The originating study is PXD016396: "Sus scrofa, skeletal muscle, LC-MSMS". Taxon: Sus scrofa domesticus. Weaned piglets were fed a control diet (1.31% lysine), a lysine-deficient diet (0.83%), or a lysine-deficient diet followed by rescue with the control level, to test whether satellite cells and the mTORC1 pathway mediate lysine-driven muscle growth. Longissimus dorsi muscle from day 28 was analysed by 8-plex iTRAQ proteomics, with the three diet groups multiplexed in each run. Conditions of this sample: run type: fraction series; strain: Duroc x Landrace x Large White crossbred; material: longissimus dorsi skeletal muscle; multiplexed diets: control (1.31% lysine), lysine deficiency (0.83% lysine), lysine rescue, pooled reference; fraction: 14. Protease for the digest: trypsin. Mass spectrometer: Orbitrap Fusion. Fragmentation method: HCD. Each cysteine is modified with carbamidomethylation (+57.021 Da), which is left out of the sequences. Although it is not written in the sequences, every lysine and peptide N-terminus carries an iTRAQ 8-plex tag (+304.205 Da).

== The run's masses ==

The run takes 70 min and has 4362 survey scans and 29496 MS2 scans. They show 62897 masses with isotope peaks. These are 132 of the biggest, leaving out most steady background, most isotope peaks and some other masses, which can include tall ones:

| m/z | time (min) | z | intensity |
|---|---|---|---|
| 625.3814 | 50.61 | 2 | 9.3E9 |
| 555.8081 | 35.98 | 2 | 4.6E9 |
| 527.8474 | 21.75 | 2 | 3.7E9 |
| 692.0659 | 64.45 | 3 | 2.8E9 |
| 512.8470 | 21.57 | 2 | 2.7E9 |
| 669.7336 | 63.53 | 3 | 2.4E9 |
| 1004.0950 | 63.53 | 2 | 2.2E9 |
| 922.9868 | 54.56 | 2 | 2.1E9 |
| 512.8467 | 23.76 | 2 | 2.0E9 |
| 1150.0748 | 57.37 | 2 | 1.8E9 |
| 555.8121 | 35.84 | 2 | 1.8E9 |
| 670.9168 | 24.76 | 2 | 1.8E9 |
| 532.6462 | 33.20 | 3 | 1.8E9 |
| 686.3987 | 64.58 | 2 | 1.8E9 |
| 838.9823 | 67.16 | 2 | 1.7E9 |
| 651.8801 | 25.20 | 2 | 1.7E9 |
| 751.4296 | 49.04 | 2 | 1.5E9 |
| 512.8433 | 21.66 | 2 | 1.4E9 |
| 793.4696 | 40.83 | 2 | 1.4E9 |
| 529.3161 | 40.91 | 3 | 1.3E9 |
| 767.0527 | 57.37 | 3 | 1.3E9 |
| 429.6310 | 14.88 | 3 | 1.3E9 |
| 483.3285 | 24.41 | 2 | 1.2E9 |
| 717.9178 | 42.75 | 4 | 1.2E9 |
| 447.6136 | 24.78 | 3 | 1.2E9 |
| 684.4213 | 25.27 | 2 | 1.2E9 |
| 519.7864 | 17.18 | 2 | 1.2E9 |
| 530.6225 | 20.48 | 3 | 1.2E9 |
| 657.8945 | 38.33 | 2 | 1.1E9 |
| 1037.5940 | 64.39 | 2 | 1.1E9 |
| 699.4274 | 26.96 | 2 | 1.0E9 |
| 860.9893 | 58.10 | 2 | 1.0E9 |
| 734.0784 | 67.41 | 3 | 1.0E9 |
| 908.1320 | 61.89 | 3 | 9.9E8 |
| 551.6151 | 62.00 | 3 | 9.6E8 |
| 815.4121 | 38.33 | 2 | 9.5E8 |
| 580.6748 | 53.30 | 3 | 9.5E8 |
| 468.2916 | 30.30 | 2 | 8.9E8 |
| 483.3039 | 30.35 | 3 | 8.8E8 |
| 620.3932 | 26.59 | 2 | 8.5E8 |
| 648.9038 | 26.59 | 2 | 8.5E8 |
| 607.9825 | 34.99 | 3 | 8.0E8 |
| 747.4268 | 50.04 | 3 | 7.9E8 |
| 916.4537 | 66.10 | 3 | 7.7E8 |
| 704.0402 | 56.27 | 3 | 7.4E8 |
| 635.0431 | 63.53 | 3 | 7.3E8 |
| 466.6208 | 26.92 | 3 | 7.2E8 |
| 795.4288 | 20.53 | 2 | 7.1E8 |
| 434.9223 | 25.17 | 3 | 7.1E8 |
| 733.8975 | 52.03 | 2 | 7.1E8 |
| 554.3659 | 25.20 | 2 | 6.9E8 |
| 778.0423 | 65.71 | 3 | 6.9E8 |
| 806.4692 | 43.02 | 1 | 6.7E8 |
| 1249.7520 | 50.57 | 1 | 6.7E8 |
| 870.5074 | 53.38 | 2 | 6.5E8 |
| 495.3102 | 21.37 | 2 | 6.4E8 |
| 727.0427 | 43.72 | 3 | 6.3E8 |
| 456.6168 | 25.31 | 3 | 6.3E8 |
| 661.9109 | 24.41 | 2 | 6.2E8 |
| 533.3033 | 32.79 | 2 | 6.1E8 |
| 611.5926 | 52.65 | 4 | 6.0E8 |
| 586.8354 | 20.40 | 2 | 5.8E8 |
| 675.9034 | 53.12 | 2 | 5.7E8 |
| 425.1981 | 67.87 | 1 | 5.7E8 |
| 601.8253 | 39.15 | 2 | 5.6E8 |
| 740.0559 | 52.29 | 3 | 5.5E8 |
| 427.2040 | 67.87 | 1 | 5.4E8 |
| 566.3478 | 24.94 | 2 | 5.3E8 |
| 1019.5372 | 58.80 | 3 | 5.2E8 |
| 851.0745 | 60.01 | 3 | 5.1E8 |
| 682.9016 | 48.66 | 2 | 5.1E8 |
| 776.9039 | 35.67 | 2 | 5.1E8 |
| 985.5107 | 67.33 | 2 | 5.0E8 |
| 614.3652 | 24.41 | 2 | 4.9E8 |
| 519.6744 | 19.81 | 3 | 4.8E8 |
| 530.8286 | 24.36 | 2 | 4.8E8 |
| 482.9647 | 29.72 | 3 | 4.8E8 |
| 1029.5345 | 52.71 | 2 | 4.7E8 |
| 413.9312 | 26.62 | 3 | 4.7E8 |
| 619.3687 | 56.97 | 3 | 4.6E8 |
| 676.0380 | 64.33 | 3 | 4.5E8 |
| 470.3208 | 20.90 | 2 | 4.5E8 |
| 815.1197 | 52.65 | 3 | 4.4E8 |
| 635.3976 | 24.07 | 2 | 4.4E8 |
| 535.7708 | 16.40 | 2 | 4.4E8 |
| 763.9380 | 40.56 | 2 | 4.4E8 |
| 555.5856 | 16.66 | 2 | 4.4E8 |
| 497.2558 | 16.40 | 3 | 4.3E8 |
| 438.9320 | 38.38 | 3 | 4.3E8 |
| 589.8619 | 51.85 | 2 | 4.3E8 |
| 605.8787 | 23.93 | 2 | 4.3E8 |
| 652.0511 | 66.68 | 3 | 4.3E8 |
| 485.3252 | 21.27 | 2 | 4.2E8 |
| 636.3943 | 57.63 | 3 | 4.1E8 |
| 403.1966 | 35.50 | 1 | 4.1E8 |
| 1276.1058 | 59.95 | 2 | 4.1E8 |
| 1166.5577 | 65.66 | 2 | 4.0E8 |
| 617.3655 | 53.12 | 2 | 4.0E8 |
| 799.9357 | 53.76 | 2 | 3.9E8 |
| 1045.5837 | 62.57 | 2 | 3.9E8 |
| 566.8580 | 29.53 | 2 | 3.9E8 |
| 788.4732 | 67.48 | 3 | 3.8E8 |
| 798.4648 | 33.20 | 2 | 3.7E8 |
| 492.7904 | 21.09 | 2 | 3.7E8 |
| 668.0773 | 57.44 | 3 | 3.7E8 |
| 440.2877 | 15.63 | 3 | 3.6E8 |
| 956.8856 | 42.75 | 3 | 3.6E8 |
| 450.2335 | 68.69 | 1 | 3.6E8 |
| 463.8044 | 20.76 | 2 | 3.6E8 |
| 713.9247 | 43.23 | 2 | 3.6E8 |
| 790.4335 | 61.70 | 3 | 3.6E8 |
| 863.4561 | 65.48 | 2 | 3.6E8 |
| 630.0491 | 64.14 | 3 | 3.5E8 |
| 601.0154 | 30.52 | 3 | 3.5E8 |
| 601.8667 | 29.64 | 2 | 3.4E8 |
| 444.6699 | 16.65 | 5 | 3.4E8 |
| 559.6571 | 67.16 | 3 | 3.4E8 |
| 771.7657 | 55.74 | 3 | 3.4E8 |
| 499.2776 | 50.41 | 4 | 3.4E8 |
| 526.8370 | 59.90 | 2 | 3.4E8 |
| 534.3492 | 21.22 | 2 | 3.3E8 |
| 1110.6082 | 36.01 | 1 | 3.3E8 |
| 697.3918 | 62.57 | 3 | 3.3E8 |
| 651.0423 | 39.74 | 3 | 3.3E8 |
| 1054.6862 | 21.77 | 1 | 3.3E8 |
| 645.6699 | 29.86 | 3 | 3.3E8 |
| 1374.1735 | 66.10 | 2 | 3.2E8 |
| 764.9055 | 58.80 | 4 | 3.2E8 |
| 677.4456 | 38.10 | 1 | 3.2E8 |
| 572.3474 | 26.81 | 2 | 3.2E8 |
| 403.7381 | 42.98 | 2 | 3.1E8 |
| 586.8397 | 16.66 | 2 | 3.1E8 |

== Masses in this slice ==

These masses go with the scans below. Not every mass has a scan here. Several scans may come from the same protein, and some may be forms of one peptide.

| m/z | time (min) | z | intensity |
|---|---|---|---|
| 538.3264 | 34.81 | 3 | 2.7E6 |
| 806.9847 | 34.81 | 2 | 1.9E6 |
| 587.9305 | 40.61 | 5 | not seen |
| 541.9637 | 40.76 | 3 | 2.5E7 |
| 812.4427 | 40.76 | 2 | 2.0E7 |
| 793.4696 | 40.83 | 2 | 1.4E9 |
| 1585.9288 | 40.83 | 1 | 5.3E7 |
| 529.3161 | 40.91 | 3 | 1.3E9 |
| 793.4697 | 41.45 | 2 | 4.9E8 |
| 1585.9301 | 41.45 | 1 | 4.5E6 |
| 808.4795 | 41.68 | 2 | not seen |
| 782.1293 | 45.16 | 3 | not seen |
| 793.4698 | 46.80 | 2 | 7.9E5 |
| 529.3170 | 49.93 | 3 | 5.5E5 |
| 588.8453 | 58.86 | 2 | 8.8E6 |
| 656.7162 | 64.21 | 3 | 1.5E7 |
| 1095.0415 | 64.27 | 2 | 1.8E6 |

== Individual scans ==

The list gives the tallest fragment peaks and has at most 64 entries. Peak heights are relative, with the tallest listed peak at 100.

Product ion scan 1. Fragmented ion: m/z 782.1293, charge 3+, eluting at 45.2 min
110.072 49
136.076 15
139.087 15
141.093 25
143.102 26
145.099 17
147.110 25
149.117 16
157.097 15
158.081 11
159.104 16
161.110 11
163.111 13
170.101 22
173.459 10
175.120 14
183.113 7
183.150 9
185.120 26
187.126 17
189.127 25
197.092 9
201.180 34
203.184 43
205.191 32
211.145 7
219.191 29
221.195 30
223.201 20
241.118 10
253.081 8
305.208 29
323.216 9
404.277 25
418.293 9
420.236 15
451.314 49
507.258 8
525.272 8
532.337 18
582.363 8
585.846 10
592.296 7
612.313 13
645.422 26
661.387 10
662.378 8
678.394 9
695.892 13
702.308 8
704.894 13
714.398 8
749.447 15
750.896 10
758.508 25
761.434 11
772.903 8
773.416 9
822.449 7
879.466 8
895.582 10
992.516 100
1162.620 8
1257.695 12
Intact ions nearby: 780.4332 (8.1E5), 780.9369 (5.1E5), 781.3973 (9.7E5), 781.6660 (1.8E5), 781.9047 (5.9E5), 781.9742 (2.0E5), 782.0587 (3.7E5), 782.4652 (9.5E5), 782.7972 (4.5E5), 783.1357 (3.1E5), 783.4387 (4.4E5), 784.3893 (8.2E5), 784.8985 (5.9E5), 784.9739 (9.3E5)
Marked peaks: 451.314 is y1; 110.072 is H immonium; 645.422 is b3; 758.508 is b4; 404.277 is b1; 532.337 is b2; 704.894 is b10-H2O++; 761.434 is b11-H2O++; 895.582 is b5; 661.387 is b9-H2O++
Candidate: VQLLHTQNTSLIHTK selected as M+3
Confidence: very low, 30%
Other candidates: VQLLHTQN(+0.98)TSLIHTK selected as M+2, very low, 15%; VQLLHTQ(+0.98)NTSLIHTK selected as M+2, very low, 5%
From: a variant or close relative of Myosin-1 (MYH1, Q9TV61), if the peptide is right

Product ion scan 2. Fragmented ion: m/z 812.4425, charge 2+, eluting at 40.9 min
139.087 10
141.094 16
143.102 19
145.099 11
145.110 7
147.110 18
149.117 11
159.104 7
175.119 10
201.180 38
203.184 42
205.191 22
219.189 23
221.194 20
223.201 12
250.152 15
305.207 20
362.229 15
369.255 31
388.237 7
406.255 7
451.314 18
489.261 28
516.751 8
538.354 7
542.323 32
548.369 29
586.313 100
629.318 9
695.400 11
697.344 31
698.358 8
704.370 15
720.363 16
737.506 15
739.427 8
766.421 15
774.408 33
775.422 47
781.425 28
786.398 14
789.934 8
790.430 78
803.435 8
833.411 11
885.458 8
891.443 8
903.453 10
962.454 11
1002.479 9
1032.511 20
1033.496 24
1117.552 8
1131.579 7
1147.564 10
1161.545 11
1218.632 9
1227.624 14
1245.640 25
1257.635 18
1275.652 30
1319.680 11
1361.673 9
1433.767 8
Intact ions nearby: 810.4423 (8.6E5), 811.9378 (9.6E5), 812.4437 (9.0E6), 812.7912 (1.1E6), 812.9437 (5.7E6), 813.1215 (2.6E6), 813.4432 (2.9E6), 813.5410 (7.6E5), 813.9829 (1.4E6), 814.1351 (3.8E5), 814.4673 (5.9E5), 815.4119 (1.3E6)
Marked peaks: 697.344 is y3-H2O; 548.369 is y2; 451.314 is y1; 786.398 is y4; 1218.632 is y8; 739.427 is b4; 803.435 is precursor-H2O++; 885.458 is y5; 406.255 is b1
Candidate: TSVFVAEPK + a calcium ion in place of two protons (+37.947 Da) (site open)
Confidence: low, 40%
From: Myosin-1 (MYH1, Q9TV61) (or a close relative), if the peptide is right

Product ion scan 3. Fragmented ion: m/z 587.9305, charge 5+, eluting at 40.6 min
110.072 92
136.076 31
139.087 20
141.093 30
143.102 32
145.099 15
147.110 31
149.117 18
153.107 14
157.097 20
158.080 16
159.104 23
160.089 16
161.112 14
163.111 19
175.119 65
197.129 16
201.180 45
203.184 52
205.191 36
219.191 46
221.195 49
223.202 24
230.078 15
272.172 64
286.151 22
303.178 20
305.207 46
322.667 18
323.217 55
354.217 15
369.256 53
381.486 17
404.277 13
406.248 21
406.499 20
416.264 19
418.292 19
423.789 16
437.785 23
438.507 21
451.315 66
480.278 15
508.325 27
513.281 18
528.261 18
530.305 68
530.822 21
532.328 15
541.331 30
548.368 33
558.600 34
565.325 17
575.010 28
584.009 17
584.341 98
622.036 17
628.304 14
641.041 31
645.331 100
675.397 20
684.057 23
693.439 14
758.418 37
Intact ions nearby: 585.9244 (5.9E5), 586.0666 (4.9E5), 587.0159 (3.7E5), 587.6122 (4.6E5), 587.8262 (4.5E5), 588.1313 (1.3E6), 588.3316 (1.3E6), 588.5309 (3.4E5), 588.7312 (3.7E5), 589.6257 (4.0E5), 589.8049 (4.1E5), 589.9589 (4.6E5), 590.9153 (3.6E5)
Marked peaks: 645.331 is y5; 584.341 is precursor-H2O^5; 110.072 is H immonium; 530.305 is y4; 175.119 is y1; 758.418 is y6; 437.785 is b2++; 286.151 is y2-NH3; 530.822 is b4++; 303.178 is y2; 416.264 is y3; 513.281 is y4-NH3; 354.217 is b4+++; 628.304 is y5-NH3
Candidate: KHADSVAELGEKIDNLQR
Confidence: high, 90%
From: a variant or close relative of Myosin-1 (MYH1, Q9TV61)

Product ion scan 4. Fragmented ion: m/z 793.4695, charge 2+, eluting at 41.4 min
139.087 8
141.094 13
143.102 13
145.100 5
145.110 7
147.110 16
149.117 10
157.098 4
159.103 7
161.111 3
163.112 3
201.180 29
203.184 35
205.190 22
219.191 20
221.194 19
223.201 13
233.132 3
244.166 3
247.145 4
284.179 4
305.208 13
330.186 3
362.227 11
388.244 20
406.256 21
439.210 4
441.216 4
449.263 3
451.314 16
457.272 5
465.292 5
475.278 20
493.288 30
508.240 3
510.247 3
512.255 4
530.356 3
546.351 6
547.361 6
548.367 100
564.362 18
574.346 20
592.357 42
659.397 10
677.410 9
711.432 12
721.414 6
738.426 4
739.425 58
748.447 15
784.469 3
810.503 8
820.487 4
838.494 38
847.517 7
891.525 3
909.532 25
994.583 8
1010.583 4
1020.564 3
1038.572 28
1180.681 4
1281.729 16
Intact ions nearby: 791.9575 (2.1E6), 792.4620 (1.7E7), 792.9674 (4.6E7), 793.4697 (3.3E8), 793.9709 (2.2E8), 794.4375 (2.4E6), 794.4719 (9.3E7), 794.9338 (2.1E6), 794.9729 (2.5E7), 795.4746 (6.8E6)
Marked peaks: 548.367 is y2; 739.425 is b4; 592.357 is b3; 838.494 is b5; 493.288 is b2; 1038.572 is b7; 909.532 is b6; 406.256 is b1; 475.278 is b2-H2O; 574.346 is b3-H2O; 564.362 is a3; 451.314 is y1; 748.447 is y4; 711.432 is a4; 659.397 is y3-H2O; 677.410 is y3; 994.583 is y6; 810.503 is a5; 847.517 is y5; 721.414 is b4-H2O; 465.292 is a2; 1180.681 is y8; 1010.583 is a7; 247.145 is internal VF; 820.487 is b5-H2O; 784.469 is precursor-H2O++; 530.356 is y2-H2O; 1020.564 is b7-H2O; 891.525 is b6-H2O
Candidate: TSVFVAEPK
Confidence: very high, 99%
From: Myosin-1 (MYH1, Q9TV61) (or a close relative)

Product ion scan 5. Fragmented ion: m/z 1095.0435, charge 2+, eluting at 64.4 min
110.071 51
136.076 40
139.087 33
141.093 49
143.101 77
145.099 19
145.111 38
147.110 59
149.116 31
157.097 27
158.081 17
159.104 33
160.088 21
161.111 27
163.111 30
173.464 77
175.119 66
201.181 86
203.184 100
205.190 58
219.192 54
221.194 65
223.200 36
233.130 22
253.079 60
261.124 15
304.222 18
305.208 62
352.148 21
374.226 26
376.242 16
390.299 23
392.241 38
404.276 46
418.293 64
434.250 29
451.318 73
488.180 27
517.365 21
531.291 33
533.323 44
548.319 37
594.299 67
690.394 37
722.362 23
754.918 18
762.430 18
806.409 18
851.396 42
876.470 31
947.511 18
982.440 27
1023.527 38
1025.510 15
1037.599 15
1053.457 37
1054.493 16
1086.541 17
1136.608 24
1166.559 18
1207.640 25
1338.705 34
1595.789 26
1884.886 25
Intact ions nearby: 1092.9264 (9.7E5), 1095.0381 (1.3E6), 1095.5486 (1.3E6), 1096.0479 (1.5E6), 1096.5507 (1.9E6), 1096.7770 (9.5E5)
Marked peaks: 594.299 is b3; 175.119 is y1; 851.396 is b5; 136.076 is Y immonium; 1023.527 is y9; 392.241 is b1; 690.394 is y6; 548.319 is y4; 1338.705 is y12; 531.291 is y4-NH3; 876.470 is y8; 982.440 is b6; 1595.789 is y14; 1207.640 is y11; 1884.886 is b15-NH3; 1136.608 is y10; 722.362 is b4; 1166.559 is b8; 1086.541 is precursor-NH3++
Candidate: SSDQEMAIFGEAAPYLR
Confidence: very high, 99%
From: Myosin-1 (MYH1, Q9TV61) (or a close relative)

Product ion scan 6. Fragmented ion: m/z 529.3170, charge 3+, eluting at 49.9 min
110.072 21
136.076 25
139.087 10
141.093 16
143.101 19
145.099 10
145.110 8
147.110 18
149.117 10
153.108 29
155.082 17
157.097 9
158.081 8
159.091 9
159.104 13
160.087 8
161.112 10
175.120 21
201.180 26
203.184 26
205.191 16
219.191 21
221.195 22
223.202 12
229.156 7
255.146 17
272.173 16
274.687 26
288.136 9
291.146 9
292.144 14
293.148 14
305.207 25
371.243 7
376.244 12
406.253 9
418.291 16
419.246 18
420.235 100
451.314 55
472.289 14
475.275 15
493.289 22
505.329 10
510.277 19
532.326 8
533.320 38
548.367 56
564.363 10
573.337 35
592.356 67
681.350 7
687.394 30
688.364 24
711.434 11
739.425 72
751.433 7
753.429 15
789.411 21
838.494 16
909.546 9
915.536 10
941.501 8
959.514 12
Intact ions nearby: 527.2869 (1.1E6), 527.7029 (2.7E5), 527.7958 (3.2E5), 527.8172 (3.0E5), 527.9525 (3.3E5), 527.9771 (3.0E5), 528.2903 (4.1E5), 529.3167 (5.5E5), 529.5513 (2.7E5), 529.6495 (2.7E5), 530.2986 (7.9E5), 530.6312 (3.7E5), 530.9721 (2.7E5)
The same neutral mass as scan 4, in a different charge state, but 9 min later. Recurring here: that scan's b1, b2, b3, b4, b5, y1 and y2.
Marked peaks: 739.425 is b4; 592.356 is b3; 548.367 is y2; 451.314 is y1; 274.687 is y2++; 493.289 is b2; 838.494 is b5; 475.275 is b2-H2O; 711.434 is a4; 564.363 is a3; 406.253 is b1
Candidate: TSVFVAEPK
Confidence: very high, 99%
From: Myosin-1 (MYH1, Q9TV61) (or a close relative)

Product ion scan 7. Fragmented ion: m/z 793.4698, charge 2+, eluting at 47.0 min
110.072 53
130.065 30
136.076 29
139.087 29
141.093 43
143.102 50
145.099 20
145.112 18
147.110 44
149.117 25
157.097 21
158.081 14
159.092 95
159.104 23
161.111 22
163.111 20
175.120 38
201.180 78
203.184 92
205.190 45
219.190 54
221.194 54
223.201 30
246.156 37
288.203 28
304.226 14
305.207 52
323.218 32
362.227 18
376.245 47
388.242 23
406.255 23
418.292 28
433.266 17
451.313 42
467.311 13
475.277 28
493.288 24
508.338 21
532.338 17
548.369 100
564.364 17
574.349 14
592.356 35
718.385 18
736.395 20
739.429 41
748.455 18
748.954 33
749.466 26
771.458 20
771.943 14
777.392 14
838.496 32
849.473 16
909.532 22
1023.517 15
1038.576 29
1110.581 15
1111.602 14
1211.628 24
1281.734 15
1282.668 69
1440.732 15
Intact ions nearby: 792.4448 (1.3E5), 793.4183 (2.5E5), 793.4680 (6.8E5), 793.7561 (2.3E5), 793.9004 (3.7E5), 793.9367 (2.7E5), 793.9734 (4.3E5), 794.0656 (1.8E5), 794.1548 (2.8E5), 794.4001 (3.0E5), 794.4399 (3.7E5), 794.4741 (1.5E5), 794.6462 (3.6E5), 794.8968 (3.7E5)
Same precursor as scan 4, but 6 min later. Shared peaks include that scan's b3, b4, b5, b6, b7, y1, y2 and y4.
Marked peaks: 548.369 is y2; 451.313 is y1; 739.429 is b4; 592.356 is b3; 838.496 is b5; 1038.576 is b7; 475.277 is b2-H2O; 493.288 is b2; 406.255 is b1; 909.532 is b6; 748.455 is y4; 564.364 is a3; 574.349 is b3-H2O
Candidate: TSVFVAEPK
Confidence: very high, 99%
From: Myosin-1 (MYH1, Q9TV61) (or a close relative)

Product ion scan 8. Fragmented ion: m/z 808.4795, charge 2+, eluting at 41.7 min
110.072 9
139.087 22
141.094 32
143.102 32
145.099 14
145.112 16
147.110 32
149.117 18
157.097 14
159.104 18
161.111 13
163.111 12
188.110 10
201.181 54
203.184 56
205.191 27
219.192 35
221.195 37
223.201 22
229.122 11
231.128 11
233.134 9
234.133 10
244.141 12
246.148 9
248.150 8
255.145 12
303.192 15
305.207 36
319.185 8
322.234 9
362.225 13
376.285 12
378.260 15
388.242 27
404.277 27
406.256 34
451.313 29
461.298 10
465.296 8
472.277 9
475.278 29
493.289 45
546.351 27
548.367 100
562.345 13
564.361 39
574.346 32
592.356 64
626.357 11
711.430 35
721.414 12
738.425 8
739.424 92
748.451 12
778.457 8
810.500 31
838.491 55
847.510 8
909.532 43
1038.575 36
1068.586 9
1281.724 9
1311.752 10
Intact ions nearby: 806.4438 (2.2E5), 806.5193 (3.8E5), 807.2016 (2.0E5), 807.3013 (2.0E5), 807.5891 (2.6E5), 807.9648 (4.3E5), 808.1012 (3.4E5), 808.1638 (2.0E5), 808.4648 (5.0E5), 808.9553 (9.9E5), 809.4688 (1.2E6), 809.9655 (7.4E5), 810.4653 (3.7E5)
Marked peaks: 548.367 is y2; 739.424 is b4; 592.356 is b3; 838.491 is b5; 493.289 is b2; 564.361 is a3; 711.430 is a4; 406.256 is b1; 574.346 is b3-H2O; 810.500 is a5; 451.313 is y1; 475.278 is b2-H2O; 378.260 is a1; 721.414 is b4-H2O; 1068.586 is b7; 465.296 is a2; 778.457 is y4
Candidate: TSVFVTEPK
Confidence: very high, 99%
From: a variant or close relative of Myosin-1 (MYH1, Q9TV61)

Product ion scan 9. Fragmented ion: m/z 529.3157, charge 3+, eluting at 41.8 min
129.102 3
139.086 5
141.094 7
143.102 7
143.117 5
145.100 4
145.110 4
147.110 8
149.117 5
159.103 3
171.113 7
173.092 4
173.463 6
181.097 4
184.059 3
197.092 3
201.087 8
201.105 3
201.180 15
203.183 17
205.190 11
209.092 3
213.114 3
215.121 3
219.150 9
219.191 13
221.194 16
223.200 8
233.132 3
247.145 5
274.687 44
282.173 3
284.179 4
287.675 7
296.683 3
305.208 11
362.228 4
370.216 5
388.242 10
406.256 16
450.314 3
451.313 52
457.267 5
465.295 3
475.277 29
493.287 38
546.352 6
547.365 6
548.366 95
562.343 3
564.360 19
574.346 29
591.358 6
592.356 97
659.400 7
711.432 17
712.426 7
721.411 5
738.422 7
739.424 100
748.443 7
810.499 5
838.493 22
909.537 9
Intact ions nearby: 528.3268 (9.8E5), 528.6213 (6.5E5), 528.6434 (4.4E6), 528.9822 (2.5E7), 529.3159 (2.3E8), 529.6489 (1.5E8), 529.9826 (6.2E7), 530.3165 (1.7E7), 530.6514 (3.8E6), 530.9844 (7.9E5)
The same neutral mass as scan 7, in a different charge state, but 5 min earlier. The peaks in common include scan 7's b1, b2, b3, b4, b5, y1, y2 and y4.
Marked peaks: 739.424 is b4; 592.356 is b3; 548.366 is y2; 451.313 is y1; 274.687 is y2++; 493.287 is b2; 574.346 is b3-H2O; 475.277 is b2-H2O; 838.493 is b5; 564.360 is a3; 711.432 is a4; 406.256 is b1; 305.208 is whole tag; 201.087 is internal AE; 748.443 is y4; 171.113 is internal VA; 659.400 is y3-H2O; 721.411 is b4-H2O; 810.499 is a5; 143.117 is internal VA-CO; 173.092 is internal AE-CO; 465.295 is a2
Candidate: TSVFVAEPK
Confidence: very high, 99%
From: Myosin-1 (MYH1, Q9TV61) (or a close relative)

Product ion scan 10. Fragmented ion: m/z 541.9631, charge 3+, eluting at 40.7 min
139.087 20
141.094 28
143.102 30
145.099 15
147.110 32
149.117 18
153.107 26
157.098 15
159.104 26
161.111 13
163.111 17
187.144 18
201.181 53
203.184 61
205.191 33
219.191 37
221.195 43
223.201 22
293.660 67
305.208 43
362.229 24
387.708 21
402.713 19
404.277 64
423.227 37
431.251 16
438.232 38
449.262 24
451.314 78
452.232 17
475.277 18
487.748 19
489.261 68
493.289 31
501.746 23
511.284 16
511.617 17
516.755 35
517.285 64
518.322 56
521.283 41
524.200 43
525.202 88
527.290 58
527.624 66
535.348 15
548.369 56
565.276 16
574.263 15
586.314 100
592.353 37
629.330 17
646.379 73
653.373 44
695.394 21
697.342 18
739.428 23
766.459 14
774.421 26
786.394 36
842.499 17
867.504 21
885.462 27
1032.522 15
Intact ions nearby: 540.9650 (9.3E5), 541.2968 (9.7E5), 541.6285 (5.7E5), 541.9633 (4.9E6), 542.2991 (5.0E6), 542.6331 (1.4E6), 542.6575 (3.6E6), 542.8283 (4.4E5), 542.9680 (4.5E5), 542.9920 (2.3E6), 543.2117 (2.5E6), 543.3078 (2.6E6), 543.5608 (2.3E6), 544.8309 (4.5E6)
Against scan 6, this peptide measures about 37.94 Da heavier. Shared peaks include scan 6's b2, b3, b4, y1 and y2.
Marked peaks: 451.314 is y1; 548.369 is y2; 592.353 is b3; 786.394 is y4; 493.289 is b2; 885.462 is y5; 739.428 is b4; 697.342 is y3-H2O; 475.277 is b2-H2O; 1032.522 is y6
Candidate: TSVFVAEPK and a calcium ion in place of two protons (+37.947 Da), position not fixed by the fragments
Confidence: high, 90%
From: Myosin-1 (MYH1, Q9TV61) (or a close relative)

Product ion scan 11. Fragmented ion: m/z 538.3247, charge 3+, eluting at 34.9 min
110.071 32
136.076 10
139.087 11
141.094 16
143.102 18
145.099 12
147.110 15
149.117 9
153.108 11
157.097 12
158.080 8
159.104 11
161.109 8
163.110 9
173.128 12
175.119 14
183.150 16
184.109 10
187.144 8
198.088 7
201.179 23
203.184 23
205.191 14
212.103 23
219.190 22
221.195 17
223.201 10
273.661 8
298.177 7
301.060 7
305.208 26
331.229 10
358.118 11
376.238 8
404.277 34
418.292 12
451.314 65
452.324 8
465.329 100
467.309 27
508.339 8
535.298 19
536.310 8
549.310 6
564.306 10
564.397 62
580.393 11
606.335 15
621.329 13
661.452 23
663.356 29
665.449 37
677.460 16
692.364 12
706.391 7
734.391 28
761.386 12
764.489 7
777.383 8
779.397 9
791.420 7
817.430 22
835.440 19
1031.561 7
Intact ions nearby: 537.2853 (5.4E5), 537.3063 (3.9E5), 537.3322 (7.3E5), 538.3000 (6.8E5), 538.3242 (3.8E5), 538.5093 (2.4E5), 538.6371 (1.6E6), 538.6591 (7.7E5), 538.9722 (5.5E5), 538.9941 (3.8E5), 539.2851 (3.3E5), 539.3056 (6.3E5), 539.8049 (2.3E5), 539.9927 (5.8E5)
Marked peaks: 451.314 is y1; 564.397 is y2; 665.449 is y3; 663.356 is b4; 734.391 is b5; 305.208 is whole tag; 817.430 is b6-H2O; 835.440 is b6; 535.298 is b2; 606.335 is b3; 1031.561 is b8-H2O
Candidate: TEAGATLTLK
Confidence: very high, 99%
From: a variant or close relative of Myosin-1 (MYH1, Q9TV61)

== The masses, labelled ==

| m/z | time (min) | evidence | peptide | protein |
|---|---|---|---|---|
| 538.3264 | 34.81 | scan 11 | TEAGATLTLK | a variant or close relative of MYH1 |
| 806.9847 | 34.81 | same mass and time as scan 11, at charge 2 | TEAGATLTLK | a variant or close relative of MYH1 |
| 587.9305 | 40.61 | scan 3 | KHADSVAELGEKIDNLQR | a variant or close relative of MYH1 |
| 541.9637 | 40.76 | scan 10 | TSVFVAEPK plus a calcium ion in place of two protons (+37.947 Da), site not determined | MYH1 (or a close relative) |
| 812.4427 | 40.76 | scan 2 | TSVFVAEPK plus a calcium ion in place of two protons (+37.947 Da), site not determined (only a guess) | MYH1 (or a close relative), if the peptide is right |
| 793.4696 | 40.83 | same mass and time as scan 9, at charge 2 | TSVFVAEPK | MYH1 (or a close relative) |
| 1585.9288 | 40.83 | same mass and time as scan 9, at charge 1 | TSVFVAEPK | MYH1 (or a close relative) |
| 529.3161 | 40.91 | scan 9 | TSVFVAEPK | MYH1 (or a close relative) |
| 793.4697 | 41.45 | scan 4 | TSVFVAEPK | MYH1 (or a close relative) |
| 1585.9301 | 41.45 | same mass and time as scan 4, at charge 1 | TSVFVAEPK | MYH1 (or a close relative) |
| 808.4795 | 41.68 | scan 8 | TSVFVTEPK | a variant or close relative of MYH1 |
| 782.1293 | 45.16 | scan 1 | VQLLHTQNTSLIHTK selected as M+3 (only a guess) | a variant or close relative of MYH1, if the peptide is right |
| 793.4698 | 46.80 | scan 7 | TSVFVAEPK | MYH1 (or a close relative) |
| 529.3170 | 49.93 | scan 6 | TSVFVAEPK | MYH1 (or a close relative) |
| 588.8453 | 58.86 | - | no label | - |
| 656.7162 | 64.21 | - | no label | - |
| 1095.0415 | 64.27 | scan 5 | SSDQEMAIFGEAAPYLR | MYH1 (or a close relative) |

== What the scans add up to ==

- Scans 3, 4, 5, 6, 7, 8, 9, 10 and 11: 5 peptides of Myosin-1 (MYH1, Q9TV61) or of its close relatives. Scans 1 and 2 may belong here too.